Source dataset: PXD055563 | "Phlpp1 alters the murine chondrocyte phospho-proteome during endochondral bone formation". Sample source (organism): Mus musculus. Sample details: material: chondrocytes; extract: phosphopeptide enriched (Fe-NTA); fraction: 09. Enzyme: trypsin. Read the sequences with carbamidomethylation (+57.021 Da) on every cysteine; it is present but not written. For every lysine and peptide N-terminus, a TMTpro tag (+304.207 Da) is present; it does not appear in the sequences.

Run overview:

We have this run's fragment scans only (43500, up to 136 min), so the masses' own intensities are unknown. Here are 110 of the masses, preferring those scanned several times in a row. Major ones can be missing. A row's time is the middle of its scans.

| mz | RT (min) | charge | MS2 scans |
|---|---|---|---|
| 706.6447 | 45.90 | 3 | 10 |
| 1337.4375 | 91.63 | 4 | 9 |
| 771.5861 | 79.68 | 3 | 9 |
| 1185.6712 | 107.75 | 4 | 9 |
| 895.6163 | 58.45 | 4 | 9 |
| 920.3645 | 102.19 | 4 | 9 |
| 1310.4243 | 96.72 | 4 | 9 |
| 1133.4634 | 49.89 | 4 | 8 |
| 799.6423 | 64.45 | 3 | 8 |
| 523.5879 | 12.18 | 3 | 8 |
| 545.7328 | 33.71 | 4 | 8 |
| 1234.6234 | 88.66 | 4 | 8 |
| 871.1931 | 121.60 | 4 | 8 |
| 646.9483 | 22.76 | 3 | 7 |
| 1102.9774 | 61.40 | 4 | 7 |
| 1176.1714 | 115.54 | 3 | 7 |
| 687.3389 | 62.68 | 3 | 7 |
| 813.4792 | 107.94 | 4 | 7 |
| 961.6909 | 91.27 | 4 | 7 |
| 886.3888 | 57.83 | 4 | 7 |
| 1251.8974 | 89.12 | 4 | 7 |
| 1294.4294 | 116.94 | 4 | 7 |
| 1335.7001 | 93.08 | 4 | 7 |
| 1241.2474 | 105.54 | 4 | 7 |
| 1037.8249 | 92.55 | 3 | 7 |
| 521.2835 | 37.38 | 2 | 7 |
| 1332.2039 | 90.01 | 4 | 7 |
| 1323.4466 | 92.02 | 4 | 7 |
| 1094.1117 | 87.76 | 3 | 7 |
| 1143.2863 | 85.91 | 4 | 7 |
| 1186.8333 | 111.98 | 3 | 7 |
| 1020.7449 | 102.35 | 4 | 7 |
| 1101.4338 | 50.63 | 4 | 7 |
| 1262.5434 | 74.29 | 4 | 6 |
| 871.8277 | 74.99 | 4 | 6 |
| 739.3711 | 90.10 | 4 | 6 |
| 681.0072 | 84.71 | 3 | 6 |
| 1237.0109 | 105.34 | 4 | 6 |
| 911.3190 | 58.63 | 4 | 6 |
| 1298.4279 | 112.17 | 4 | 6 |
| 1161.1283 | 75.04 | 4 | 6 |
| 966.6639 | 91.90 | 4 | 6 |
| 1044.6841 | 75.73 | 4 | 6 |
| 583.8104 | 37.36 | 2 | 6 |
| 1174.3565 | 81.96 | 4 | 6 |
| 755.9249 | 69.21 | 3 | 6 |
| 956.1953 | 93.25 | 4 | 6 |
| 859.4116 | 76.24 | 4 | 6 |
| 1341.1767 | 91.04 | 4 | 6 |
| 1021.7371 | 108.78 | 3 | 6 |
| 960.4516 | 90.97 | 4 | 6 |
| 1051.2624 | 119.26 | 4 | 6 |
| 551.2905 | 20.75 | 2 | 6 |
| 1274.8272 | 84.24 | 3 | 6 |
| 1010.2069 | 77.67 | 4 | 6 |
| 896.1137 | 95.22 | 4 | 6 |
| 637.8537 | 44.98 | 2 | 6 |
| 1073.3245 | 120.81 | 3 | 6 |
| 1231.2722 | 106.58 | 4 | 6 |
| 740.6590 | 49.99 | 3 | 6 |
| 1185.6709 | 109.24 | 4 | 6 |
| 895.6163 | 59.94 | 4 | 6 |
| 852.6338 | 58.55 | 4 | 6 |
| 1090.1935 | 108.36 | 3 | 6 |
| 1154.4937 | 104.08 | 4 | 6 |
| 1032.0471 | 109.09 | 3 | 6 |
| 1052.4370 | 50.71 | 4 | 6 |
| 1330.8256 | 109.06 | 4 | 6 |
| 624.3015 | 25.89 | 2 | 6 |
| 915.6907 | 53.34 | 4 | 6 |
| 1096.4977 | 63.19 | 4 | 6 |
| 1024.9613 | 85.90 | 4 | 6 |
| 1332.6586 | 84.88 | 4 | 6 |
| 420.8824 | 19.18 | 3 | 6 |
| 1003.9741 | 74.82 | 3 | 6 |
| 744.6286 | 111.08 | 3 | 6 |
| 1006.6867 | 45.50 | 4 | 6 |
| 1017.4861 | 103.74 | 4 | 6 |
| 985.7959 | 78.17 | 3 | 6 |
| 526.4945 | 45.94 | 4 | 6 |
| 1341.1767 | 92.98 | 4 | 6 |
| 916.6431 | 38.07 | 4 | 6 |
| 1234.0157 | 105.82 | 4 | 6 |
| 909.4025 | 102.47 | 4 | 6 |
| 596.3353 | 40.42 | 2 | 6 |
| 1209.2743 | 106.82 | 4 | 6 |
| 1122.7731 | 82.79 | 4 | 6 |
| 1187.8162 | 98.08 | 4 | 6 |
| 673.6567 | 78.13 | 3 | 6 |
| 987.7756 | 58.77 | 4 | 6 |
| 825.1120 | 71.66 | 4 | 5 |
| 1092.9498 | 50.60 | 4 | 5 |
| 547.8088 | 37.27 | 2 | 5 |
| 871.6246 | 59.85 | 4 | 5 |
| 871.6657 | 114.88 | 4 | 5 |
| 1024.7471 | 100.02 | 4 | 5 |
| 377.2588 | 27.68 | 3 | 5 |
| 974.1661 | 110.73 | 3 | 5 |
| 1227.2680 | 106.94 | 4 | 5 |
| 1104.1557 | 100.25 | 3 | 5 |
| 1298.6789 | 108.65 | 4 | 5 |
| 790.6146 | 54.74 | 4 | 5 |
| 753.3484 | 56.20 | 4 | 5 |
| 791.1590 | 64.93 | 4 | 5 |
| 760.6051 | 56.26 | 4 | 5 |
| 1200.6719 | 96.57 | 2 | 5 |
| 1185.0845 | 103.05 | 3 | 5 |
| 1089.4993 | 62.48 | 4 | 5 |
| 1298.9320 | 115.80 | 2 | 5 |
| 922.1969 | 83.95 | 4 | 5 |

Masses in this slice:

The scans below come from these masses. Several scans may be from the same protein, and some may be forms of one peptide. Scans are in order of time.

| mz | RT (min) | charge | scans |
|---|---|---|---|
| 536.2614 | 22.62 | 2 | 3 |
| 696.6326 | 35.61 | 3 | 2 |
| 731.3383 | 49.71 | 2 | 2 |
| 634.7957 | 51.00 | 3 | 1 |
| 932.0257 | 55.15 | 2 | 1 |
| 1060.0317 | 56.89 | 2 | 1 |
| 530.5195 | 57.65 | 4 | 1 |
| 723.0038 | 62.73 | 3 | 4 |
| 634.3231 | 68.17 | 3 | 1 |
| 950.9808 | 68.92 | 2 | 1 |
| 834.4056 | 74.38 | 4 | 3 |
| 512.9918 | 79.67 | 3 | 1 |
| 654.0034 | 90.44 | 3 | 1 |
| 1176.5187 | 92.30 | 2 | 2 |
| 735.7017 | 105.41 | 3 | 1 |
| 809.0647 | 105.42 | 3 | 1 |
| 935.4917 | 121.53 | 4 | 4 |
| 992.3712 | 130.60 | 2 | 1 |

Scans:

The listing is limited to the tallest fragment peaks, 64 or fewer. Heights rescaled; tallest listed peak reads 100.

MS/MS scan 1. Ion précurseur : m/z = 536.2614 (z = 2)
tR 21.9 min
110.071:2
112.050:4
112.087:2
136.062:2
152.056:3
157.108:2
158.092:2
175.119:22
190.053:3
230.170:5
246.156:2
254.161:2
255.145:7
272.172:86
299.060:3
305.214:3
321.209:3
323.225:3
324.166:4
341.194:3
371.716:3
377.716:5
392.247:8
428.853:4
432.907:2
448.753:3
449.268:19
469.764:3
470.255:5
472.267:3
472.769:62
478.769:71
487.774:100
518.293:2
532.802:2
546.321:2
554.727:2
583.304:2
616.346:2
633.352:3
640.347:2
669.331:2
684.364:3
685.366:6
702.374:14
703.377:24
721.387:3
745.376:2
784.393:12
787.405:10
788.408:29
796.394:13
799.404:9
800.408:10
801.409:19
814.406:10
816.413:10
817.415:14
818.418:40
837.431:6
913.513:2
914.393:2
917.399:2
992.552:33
Potential peptides:
#1 SGPSS[+79.9663]PR (confidence 0.99)
Labelled peaks: 175.119: y1, 272.172: y2, 392.247: b1, 449.268: b2, 546.321: b3, 633.352: b4, 157.108: y1-H2O, 158.092: y1-NH3, 254.161: y2-H2O, 255.145: y2-NH3, 341.194: y3-H3PO4, 702.374: b5-H3PO4, 112.087: Imm-R-NH3, 305.214: intact tag

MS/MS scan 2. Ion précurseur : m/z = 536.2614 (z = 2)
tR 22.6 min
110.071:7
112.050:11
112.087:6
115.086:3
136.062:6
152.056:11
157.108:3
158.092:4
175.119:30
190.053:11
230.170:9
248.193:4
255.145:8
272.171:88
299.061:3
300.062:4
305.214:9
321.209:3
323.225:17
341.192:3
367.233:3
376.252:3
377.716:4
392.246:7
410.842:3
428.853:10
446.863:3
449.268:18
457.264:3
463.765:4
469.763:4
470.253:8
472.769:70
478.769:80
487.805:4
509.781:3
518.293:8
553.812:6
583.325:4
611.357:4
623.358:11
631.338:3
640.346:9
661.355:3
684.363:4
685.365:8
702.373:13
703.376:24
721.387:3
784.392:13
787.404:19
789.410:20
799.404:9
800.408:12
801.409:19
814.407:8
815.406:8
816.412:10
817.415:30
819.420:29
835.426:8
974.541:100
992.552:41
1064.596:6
The same precursor as scan 1. Shared peaks include scan 1's b1, b2, y1 and y2.
Potential peptides:
#1 SGPSS[+79.9663]PR (confidence 0.90)
Labelled peaks: 175.119: y1, 272.171: y2, 392.246: b1, 449.268: b2, 157.108: y1-H2O, 158.092: y1-NH3, 255.145: y2-NH3, 341.192: y3-H3PO4, 702.373: b5-H3PO4, 112.087: Imm-R-NH3, 305.214: intact tag

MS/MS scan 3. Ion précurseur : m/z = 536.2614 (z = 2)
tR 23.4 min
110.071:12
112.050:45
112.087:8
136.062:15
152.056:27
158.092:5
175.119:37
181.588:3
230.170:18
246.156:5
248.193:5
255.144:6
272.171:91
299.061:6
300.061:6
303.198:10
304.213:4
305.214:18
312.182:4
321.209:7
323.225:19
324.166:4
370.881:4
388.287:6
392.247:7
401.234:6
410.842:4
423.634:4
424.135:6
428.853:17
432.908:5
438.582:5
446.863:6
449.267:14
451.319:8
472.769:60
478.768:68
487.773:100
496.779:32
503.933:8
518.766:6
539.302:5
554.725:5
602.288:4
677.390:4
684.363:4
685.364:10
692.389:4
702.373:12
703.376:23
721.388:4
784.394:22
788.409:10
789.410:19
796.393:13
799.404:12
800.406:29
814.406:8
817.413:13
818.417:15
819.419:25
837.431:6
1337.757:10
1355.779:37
The same precursor as scan 1. Recurring here: that scan's b1, b2, y1 and y2.
Potential peptides:
#1 SGPSS[+79.9663]PR (confidence 0.90)
#2 SGPS[+79.9663]SPR (confidence 0.05)
These differ only in where the modification sits.
Labelled peaks for the first candidate: 175.119: y1, 272.171: y2, 392.247: b1, 449.267: b2, 158.092: y1-NH3, 255.144: y2-NH3, 702.373: b5-H3PO4, 112.087: Imm-R-NH3, 305.214: intact tag

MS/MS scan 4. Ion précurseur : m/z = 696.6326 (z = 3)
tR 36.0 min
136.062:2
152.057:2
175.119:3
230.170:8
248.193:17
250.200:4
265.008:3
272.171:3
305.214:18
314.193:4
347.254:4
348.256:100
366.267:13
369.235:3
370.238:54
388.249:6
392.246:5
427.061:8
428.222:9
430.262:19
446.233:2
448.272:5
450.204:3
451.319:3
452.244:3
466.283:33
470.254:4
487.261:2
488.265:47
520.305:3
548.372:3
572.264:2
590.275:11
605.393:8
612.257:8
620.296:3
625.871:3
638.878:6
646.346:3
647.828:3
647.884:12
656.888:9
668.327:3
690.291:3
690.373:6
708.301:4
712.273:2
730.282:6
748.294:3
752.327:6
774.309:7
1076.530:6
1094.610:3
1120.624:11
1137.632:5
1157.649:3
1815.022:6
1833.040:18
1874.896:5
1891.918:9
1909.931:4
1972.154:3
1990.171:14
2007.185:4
Potential peptides: no confident match

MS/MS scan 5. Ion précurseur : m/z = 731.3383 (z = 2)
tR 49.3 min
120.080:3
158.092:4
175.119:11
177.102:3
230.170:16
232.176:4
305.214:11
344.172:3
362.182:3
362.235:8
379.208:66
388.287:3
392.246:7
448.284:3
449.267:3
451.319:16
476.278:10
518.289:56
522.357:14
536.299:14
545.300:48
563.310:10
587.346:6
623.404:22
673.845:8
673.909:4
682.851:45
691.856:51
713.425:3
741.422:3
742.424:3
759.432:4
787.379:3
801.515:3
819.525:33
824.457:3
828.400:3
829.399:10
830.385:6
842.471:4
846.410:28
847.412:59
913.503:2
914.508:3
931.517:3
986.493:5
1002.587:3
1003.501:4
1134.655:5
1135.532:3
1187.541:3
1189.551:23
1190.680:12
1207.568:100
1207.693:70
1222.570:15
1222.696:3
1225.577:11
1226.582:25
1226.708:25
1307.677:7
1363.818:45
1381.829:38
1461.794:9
Potential peptides:
#1 SGS[+79.9663]PPASDGFR (confidence 0.95)
Labelled peaks: 175.119: y1, 379.208: y3, 846.410: y8, 392.246: b1, 449.267: b2, 158.092: y1-NH3, 362.182: y3-NH3, 828.400: y8-H2O, 518.289: b3-H3PO4, 120.080: Imm-F, 305.214: intact tag

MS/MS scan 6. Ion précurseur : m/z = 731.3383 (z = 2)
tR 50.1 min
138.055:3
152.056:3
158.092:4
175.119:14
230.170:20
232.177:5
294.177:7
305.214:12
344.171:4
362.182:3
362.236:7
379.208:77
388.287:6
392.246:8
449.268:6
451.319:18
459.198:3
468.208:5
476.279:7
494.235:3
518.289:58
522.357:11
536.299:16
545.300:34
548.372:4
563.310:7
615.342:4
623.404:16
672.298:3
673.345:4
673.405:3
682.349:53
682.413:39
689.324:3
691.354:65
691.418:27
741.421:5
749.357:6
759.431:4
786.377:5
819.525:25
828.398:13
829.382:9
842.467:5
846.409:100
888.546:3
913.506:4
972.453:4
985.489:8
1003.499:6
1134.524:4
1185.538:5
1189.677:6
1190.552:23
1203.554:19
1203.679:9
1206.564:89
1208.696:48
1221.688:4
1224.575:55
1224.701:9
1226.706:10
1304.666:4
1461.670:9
The same precursor as scan 5. The peaks in common include that scan's b1, b2, y1, y3 and y8.
Potential peptides:
#1 SGS[+79.9663]PPASDGFR (confidence 0.99)
Labelled peaks: 175.119: y1, 379.208: y3, 494.235: y4, 749.357: y7, 846.409: y8, 392.246: b1, 449.268: b2, 158.092: y1-NH3, 362.182: y3-NH3, 828.398: y8-H2O, 829.382: y8-NH3, 972.453: y10-H3PO4, 518.289: b3-H3PO4, 615.342: b4-H3PO4, 985.489: b8-H3PO4, 682.349: parent-H3PO4^2+, 1461.670: parent, 468.208: int PPASD, 305.214: intact tag

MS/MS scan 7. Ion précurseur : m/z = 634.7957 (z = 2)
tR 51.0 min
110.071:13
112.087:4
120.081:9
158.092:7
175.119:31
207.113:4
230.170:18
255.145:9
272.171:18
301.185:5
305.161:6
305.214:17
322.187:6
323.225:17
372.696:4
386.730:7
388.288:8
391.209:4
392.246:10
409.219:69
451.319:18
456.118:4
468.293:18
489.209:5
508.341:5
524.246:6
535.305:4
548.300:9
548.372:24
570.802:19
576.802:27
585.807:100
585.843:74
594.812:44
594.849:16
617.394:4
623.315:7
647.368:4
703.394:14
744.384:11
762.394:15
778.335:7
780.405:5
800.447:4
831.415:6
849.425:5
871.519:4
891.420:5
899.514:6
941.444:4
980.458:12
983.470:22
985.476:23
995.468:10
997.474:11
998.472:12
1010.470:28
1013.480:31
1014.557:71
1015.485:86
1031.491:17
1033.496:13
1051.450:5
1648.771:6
Potential peptides:
#1 SSS[+79.9663]VDSFR (confidence 0.50)
#2 SS[+79.9663]SVDSFR (confidence 0.45)
These differ only in where the modification sits.
Labelled peaks for the first candidate: 175.119: y1, 322.187: y2, 409.219: y3, 524.246: y4, 623.315: y5, 392.246: b1, 158.092: y1-NH3, 305.161: y2-NH3, 391.209: y3-H2O, 548.300: b3-H3PO4, 647.368: b4-H3PO4, 762.394: b5-H3PO4, 849.425: b6-H3PO4, 585.807: parent-H3PO4^2+, 112.087: Imm-R-NH3, 120.081: Imm-F, 305.214: intact tag

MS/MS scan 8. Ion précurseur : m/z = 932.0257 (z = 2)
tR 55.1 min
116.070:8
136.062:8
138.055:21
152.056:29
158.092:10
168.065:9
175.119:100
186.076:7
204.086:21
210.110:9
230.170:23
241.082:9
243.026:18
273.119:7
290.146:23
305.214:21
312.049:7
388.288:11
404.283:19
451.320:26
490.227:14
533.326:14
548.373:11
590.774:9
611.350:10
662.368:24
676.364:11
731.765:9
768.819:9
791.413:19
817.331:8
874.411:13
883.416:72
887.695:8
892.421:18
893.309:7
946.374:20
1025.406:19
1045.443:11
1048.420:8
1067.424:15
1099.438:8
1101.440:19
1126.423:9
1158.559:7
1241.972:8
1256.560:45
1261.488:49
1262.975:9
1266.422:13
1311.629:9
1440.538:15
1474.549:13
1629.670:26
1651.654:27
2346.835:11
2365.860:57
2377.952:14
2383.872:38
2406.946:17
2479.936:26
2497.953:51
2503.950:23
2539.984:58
Potential peptides: unassigned

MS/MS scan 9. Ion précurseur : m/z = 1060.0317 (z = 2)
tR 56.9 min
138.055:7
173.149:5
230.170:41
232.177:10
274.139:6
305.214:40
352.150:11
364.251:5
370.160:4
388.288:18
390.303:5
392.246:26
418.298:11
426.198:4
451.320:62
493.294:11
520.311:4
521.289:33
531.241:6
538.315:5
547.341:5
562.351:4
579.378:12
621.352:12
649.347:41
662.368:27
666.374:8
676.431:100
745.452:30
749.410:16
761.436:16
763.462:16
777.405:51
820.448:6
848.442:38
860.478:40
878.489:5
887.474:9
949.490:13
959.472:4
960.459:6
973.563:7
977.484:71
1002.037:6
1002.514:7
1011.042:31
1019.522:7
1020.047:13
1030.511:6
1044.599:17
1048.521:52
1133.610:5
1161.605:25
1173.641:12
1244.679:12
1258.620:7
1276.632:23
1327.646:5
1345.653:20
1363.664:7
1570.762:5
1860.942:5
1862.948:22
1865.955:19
Potential peptides:
#1 SEQQAEALDS[+79.9663]PQK (confidence 0.99)
Labelled peaks: 451.320: y1, 579.378: y2, 676.431: y3, 392.246: b1, 521.289: b2, 649.347: b3, 777.405: b4, 848.442: b5, 977.484: b6, 1048.521: b7, 1161.605: b8, 1276.632: b9, 562.351: y2-NH3, 745.452: y4-H3PO4, 860.478: y5-H3PO4, 973.563: y6-H3PO4, 1044.599: y7-H3PO4, 1173.641: y8-H3PO4, 1244.679: y9-H3PO4, 959.472: b6-H2O, 960.459: b6-NH3, 1030.511: b7-H2O, 1258.620: b9-H2O, 1345.653: b10-H3PO4, 1570.762: b12-H3PO4, 364.251: a1, 493.294: a2, 621.352: a3, 749.410: a4, 820.448: a5, 949.490: a6, 1133.610: a8, 1011.042: parent-H3PO4^2+, 305.214: intact tag

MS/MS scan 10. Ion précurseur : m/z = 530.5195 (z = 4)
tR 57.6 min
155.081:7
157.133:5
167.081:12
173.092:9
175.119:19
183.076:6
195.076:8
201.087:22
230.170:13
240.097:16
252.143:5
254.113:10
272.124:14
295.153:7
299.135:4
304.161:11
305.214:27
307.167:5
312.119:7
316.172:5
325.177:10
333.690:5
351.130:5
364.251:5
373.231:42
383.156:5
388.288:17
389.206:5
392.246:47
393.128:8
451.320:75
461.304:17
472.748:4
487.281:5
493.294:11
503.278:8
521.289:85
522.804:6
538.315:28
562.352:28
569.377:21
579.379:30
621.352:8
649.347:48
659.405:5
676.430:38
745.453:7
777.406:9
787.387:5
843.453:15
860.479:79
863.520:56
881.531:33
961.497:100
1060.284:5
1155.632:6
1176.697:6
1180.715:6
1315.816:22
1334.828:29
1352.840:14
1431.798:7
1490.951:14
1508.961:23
The same neutral mass as scan 9, in a different charge state. The peaks in common include scan 9's b1, b2, b3, b4, y1, y2 and y3.
Potential peptides:
#1 SEQQAEALDS[+79.9663]PQK (confidence 0.99)
Labelled peaks: 451.320: y1, 579.379: y2, 676.430: y3, 392.246: b1, 521.289: b2, 649.347: b3, 777.406: b4, 562.352: y2-NH3, 659.405: y3-NH3, 745.453: y4-H3PO4, 373.231: y4-H3PO4^2+, 860.479: y5-H3PO4, 487.281: y6-H3PO4^2+, 522.804: y7-H3PO4^2+, 503.278: b2-H2O, 364.251: a1, 493.294: a2, 621.352: a3, 173.092: int AE-CO, 183.076: int AE-H2O, 201.087: int AE, 254.113: int AEA-H2O, 272.124: int AEA, 305.214: intact tag

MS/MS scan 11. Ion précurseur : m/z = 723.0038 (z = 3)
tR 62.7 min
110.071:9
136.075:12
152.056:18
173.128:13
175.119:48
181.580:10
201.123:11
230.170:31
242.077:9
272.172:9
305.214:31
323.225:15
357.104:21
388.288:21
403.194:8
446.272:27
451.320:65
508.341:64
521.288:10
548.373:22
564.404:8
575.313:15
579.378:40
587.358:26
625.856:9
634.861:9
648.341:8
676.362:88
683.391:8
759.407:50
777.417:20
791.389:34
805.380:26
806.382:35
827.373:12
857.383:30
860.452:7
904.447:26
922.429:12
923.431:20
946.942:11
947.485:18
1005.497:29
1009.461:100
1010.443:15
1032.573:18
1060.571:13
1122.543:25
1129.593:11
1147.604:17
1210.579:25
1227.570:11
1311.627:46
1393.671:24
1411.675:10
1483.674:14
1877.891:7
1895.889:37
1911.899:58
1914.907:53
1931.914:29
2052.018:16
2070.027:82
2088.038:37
Potential peptides:
#1 RGS[+79.9663]GDTSISMDTEASIR (confidence 0.75)
#2 RGSGDTS[+79.9663]ISMDTEASIR (confidence 0.15)
#3 RGSGDT[+79.9663]SISMDTEASIR (confidence 0.05)
These differ only in where the modification sits.
Labelled peaks for the first candidate: 175.119: y1, 446.272: y4, 575.313: y5, 676.362: y6, 791.389: y7, 922.429: y8, 1009.461: y9, 1122.543: y10, 857.383: b5, 587.358: b3-H3PO4, 759.407: b5-H3PO4, 860.452: b6-H3PO4, 947.485: b7-H3PO4, 1060.571: b8-H3PO4, 1147.604: b9-H3PO4, 1227.570: b9-H2O, 1393.671: b11-H3PO4, 305.214: intact tag

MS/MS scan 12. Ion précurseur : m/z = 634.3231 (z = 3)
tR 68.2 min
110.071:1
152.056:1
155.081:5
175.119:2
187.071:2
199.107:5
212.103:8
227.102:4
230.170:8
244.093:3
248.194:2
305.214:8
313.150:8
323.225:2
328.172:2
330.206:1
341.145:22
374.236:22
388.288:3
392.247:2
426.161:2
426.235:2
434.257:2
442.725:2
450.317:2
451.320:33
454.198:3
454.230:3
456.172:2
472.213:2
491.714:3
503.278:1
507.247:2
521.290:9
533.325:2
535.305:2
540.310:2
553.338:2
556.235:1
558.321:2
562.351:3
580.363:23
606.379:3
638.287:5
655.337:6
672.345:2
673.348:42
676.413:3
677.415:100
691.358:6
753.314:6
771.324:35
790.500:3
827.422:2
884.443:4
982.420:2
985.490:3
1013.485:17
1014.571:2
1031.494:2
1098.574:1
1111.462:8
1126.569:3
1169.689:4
Potential peptides:
#1 S[+79.9663]PSDPGGELPEK (confidence 0.98)
Labelled peaks: 451.320: y1, 580.363: y2, 677.415: y3, 790.500: y4, 472.213: b1, 771.324: b4, 982.420: b7, 1111.462: b8, 562.351: y2-H2O, 330.206: y3-H2O^2+, 558.321: b3-H3PO4, 638.287: b3-H2O, 673.348: b4-H3PO4, 753.314: b4-H2O, 827.422: b6-H3PO4, 884.443: b7-H3PO4, 1013.485: b8-H3PO4, 1126.569: b9-H3PO4, 155.081: int PG, 187.071: int GE, 199.107: int PE-CO, 212.103: int PGG, 227.102: int PE, 244.093: int GGE, 341.145: int PGGE, 454.230: int PGGEL, 305.214: intact tag

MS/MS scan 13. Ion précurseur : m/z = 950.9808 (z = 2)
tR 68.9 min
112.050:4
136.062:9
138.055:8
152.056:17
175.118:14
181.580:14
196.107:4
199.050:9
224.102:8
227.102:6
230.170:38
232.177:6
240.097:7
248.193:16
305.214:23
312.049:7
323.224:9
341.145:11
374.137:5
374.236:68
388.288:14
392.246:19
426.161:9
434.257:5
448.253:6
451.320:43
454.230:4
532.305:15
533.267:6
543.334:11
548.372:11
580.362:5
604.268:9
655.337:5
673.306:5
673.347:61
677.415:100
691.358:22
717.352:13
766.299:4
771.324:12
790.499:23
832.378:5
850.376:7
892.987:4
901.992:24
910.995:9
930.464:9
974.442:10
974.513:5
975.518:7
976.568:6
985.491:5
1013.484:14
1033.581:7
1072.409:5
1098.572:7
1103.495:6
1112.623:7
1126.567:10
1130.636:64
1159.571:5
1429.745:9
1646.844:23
Same neutral mass as scan 12, in a different charge state. Recurring here: scan 12's b4, y1, y2, y3 and y4.
Potential peptides:
#1 S[+79.9663]PSDPGGELPEK (confidence 0.80)
#2 SPS[+79.9663]DPGGELPEK (confidence 0.20)
These differ only in where the modification sits.
Labelled peaks for the first candidate: 451.320: y1, 580.362: y2, 677.415: y3, 790.499: y4, 976.568: y6, 1033.581: y7, 1130.636: y8, 1429.745: y11, 771.324: b4, 1112.623: y8-H2O, 673.347: b4-H3PO4, 1013.484: b8-H3PO4, 1126.567: b9-H3PO4, 901.992: parent-H3PO4^2+, 227.102: int PE, 341.145: int PGGE, 454.230: int PGGEL, 305.214: intact tag

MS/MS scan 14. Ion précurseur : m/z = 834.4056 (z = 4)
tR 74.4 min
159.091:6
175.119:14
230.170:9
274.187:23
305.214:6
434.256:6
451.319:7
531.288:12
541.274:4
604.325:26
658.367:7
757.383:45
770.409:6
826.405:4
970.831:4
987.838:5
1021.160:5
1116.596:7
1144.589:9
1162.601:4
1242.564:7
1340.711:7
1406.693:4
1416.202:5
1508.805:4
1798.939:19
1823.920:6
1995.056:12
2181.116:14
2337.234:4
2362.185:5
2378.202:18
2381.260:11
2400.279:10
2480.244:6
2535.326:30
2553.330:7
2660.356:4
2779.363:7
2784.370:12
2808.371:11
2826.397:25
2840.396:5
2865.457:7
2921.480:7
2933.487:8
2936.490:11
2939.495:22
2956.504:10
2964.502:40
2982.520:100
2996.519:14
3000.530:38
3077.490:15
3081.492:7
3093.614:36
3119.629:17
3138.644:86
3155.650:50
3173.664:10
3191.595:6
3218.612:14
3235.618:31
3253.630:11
Potential peptides:
#1 ETS[+79.9663]PTRGEPVPAWEGKS[+79.9663]PEQEVR (confidence 0.80)
#2 ET[+79.9663]SPTRGEPVPAWEGKS[+79.9663]PEQEVR (confidence 0.15)
These differ only in where the modification sits.
Labelled peaks for the first candidate: 175.119: y1, 274.187: y2, 531.288: y4, 757.383: y6, 434.256: b1, 1242.564: b8, 826.405: y7-H3PO4, 658.367: y9-H3PO4^2+, 1798.939: y13-H3PO4, 1995.056: y15-H3PO4, 2181.116: y17-H3PO4, 2337.234: y18-H3PO4, 2535.326: y20-H3PO4, 604.325: b3-H3PO4, 1144.589: b8-H3PO4, 1340.711: b10-H3PO4, 1508.805: b12-H3PO4, 1823.920: b14-H3PO4, 2480.244: b17-H3PO4, 541.274: int PTRGE, 159.091: Imm-W, 305.214: intact tag

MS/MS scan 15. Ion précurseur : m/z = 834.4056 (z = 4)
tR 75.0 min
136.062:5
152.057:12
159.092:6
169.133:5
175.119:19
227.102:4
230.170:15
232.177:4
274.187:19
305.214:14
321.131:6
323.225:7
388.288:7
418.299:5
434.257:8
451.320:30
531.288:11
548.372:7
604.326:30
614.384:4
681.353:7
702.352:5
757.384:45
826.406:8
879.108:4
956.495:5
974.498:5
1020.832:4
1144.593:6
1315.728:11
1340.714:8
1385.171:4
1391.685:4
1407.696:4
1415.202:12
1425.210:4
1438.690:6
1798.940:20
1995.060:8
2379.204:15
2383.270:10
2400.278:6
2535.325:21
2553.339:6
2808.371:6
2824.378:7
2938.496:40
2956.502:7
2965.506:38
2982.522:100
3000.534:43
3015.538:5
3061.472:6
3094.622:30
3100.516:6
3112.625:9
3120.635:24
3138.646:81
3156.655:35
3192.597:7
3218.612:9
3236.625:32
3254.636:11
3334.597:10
Potential peptides:
#1 ETS[+79.9663]PTRGEPVPAWEGKS[+79.9663]PEQEVR (confidence 0.70)
#2 ET[+79.9663]SPTRGEPVPAWEGKS[+79.9663]PEQEVR (confidence 0.20)
These differ only in where the modification sits.
Labelled peaks for the first candidate: 175.119: y1, 274.187: y2, 531.288: y4, 757.384: y6, 434.257: b1, 1438.690: b10, 826.406: y7-H3PO4, 1315.728: y9-H3PO4, 1798.940: y13-H3PO4, 1995.060: y15-H3PO4, 2535.325: y20-H3PO4, 604.326: b3-H3PO4, 1144.593: b8-H3PO4, 1340.714: b10-H3PO4, 3334.597: parent, 159.092: Imm-W, 305.214: intact tag

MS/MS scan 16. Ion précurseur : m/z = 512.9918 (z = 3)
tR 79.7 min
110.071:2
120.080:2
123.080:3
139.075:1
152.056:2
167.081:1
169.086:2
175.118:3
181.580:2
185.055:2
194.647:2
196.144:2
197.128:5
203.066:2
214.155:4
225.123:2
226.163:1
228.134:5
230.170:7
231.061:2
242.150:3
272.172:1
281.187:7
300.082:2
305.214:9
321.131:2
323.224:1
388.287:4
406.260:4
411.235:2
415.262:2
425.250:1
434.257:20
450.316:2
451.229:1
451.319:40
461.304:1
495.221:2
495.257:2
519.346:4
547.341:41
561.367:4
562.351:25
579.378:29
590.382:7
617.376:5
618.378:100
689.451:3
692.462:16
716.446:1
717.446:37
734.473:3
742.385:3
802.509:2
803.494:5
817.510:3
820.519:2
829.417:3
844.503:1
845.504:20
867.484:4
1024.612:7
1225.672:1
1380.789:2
Potential peptides:
#1 ELAVQIQK (confidence 0.99)
Labelled peaks: 451.319: y1, 226.163: y1^2+, 579.378: y2, 692.462: y3, 820.519: y4, 434.257: b1, 547.341: b2, 618.378: b3, 717.446: b4, 845.504: b5, 561.367: y2-H2O, 562.351: y2-NH3, 802.509: y4-H2O, 803.494: y4-NH3, 406.260: a1, 519.346: a2, 590.382: a3, 689.451: a4, 817.510: a5, 214.155: int QI-CO, 228.134: int VQ, 242.150: int QI, 305.214: intact tag

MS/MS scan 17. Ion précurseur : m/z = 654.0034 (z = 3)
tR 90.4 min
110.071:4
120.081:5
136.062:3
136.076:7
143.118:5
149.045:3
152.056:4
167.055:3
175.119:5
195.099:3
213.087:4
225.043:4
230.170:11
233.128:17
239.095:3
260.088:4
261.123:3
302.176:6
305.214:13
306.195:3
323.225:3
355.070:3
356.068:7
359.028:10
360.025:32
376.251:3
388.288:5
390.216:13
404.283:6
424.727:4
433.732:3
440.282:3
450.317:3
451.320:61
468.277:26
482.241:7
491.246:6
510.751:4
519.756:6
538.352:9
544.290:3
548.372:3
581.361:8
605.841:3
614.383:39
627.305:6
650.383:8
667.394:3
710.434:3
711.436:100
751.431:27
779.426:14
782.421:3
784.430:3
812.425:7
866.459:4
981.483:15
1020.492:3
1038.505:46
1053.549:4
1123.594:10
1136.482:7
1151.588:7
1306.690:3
Potential peptides:
#1 YLS[+79.9663]ESDGIPYK (confidence 0.98)
Labelled peaks: 451.320: y1, 614.383: y2, 711.436: y3, 468.277: b1, 581.361: b2, 1136.482: b7, 650.383: b3-H3PO4, 779.426: b4-H3PO4, 866.459: b5-H3PO4, 981.483: b6-H3PO4, 1038.505: b7-H3PO4, 1151.588: b8-H3PO4, 440.282: a1, 233.128: int PY-CO, 260.088: int SDG, 261.123: int PY, 136.076: Imm-Y, 305.214: intact tag

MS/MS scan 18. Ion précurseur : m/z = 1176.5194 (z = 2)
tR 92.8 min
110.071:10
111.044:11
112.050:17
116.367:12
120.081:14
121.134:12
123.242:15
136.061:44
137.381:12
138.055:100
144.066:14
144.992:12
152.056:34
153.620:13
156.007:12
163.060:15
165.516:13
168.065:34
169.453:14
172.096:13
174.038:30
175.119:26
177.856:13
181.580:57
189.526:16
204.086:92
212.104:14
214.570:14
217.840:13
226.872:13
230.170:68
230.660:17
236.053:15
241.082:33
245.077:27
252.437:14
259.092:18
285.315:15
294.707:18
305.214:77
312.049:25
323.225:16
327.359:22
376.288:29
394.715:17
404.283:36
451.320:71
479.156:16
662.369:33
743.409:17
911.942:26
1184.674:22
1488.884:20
Potential peptides: unidentified

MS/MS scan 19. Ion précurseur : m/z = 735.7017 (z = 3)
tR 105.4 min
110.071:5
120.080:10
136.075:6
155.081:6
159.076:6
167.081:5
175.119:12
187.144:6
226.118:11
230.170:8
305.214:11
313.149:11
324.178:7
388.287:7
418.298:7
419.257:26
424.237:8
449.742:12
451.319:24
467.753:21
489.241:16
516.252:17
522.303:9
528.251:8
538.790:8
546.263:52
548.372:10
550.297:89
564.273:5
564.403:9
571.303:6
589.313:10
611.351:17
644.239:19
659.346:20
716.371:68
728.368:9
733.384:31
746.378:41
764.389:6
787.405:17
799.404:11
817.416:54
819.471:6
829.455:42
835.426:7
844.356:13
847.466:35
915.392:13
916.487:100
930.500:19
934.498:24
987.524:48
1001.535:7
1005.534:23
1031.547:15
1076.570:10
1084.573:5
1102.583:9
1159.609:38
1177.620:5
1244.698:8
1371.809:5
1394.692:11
Potential peptides:
#1 NMPSLSAATLASLGGTSS[+79.9663]R (confidence 0.40)
#2 NMPSLSAATLASLGGTS[+79.9663]SR (confidence 0.35)
#3 NMPSLSAATLASLGGT[+79.9663]SSR (confidence 0.20)
These differ only in where the modification sits.
Labelled peaks for the first candidate: 175.119: y1, 644.239: y6, 844.356: y8, 915.392: y9, 419.257: b1, 550.297: b2, 847.466: b5, 934.498: b6, 1005.534: b7, 1076.570: b8, 1177.620: b9, 489.241: y5-H3PO4, 546.263: y6-H3PO4, 659.346: y7-H3PO4, 746.378: y8-H3PO4, 817.416: y9-H3PO4, 930.500: y10-H3PO4, 1031.547: y11-H3PO4, 1102.583: y12-H3PO4, 716.371: b4-H2O, 829.455: b5-H2O, 916.487: b6-H2O, 987.524: b7-H2O, 1159.609: b9-H2O, 522.303: a2, 819.471: a5, 159.076: int SA, 305.214: intact tag

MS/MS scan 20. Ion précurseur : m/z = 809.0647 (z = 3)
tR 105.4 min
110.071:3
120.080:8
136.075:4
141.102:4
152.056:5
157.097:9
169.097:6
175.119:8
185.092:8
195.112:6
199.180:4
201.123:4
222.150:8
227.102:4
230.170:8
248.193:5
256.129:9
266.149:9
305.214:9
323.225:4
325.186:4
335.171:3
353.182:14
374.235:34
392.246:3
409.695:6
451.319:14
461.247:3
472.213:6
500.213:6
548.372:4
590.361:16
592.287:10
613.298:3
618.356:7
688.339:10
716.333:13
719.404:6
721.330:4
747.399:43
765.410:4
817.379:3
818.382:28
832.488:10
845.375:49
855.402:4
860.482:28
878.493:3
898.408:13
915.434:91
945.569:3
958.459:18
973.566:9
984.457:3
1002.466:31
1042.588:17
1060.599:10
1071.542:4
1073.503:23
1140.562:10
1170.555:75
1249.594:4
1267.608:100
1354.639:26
Potential peptides:
#1 S[+79.9663]PFEIISPPASPPEMTGQR (confidence 0.99)
Labelled peaks: 175.119: y1, 461.247: y4, 592.287: y5, 721.330: y6, 818.382: y7, 409.695: y7^2+, 915.434: y8, 1002.466: y9, 1073.503: y10, 1170.555: y11, 1267.608: y12, 1354.639: y13, 472.213: b1, 716.333: b3, 845.375: b4, 958.459: b5, 1071.542: b6, 898.408: y8-NH3, 984.457: y9-H2O, 1249.594: y12-H2O, 618.356: b3-H3PO4, 747.399: b4-H3PO4, 860.482: b5-H3PO4, 973.566: b6-H3PO4, 1060.599: b7-H3PO4, 1140.562: b7-H2O, 688.339: a3, 817.379: a4, 141.102: int PA-CO, 157.097: int SP-CO, 169.097: int PA, 185.092: int SP, 195.112: int PP, 201.123: int IS, 227.102: int PE, 256.129: int PAS, 266.149: int PPA, 353.182: int SPPA, 120.080: Imm-F, 305.214: intact tag

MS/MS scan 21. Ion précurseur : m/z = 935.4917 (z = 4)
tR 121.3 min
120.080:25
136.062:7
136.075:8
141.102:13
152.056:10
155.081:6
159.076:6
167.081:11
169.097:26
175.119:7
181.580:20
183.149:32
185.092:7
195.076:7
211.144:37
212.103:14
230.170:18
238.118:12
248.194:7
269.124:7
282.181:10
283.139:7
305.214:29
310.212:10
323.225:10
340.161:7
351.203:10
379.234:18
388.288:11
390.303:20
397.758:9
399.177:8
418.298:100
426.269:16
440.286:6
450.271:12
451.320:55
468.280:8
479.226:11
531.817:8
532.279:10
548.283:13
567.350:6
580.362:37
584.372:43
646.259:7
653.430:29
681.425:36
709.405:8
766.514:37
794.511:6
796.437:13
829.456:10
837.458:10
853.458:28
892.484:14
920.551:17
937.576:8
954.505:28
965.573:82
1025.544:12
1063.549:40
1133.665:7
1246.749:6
Potential peptides:
#1 LPS[+79.9663]PLGNPALPLVSAVSNSSQGATAATGSEEK (confidence 0.90)
Labelled peaks: 451.320: y1, 580.362: y2, 709.405: y3, 796.437: y4, 853.458: y5, 954.505: y6, 1025.544: y7, 418.298: b1, 892.484: b5, 1063.549: b7, 584.372: b3-H3PO4, 681.425: b4-H3PO4, 794.511: b5-H3PO4, 965.573: b7-H3PO4, 1133.665: b9-H3PO4, 1246.749: b10-H3PO4, 390.303: a1, 141.102: int PA-CO, 159.076: int SA, 169.097: int PA, 183.149: int PL-CO, 211.144: int PL, 212.103: int NP, 269.124: int GNP, 282.181: int PAL, 283.139: int NPA, 310.212: int PLV, 340.161: int GNPA, 379.234: int PALP, 468.280: int PLVSA, 567.350: int PLVSAV, 646.259: int PS[+79.9663]PLGN, 305.214: intact tag

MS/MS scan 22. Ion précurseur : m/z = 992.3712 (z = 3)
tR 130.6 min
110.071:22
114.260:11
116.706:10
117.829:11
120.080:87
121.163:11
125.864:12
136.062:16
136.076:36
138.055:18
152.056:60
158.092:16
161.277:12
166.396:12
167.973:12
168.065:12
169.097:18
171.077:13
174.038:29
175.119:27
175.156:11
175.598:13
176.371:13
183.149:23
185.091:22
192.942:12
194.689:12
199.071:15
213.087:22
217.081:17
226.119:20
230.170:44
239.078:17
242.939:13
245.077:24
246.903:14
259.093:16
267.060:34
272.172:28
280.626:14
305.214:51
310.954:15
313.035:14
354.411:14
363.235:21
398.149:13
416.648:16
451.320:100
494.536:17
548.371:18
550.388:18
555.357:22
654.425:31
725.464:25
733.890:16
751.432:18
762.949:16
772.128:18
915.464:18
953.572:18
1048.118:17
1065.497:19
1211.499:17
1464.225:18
Potential peptides: none found

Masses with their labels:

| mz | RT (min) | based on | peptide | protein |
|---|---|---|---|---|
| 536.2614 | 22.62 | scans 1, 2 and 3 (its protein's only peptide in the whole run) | SGPSS[+79.9663]PR | Plekhh2 (rests on one peptide) |
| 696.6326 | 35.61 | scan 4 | unknown | - |
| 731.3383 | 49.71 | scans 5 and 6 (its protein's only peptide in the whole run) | SGS[+79.9663]PPASDGFR | Usp53 (rests on one peptide) |
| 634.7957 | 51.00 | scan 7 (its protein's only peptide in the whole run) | SSS[+79.9663]VDSFR (site uncertain) | Ccdc61 (rests on one peptide) |
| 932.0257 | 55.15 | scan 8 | unknown | - |
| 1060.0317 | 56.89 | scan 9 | SEQQAEALDS[+79.9663]PQK | Lrrfip1 |
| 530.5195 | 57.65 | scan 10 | SEQQAEALDS[+79.9663]PQK | Lrrfip1 |
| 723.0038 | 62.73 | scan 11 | RGS[+79.9663]GDTSISMDTEASIR (site uncertain) | Lrrfip1 |
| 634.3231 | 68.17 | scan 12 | S[+79.9663]PSDPGGELPEK | Camsap1 |
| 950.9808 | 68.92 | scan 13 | S[+79.9663]PSDPGGELPEK (site uncertain) | Camsap1 |
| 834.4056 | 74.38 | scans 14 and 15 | ETS[+79.9663]PTRGEPVPAWEGKS[+79.9663]PEQEVR (site uncertain) | Map1a |
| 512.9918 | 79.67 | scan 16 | ELAVQIQK | Eif4a3 |
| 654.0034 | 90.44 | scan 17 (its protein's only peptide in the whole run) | YLS[+79.9663]ESDGIPYK | Dennd2c (rests on one peptide) |
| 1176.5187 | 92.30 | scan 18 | unknown | - |
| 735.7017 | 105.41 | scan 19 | NMPSLSAATLASLGGTSS[+79.9663]R (site uncertain) | Lrrfip1 |
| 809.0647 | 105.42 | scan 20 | S[+79.9663]PFEIISPPASPPEMTGQR | Map1a |
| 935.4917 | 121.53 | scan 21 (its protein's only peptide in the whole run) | LPS[+79.9663]PLGNPALPLVSAVSNSSQGATAATGSEEK | Prdm16 (rests on one peptide) |
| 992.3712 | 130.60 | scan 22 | unknown | - |

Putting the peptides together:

- Scans 9, 10, 11 and 19: 3 peptides of Leucine-rich repeat flightless-interacting protein 1 (Lrrfip1, Q3UZ39). These scans cover residues 67-102 and 538-550 of its 729 residues.
- Scans 14, 15 and 20: 2 peptides of Microtubule-associated protein 1A (Map1a, Q9QYR6). These scans cover residues 1632-1654 and 1762-1780 of its 2776 residues.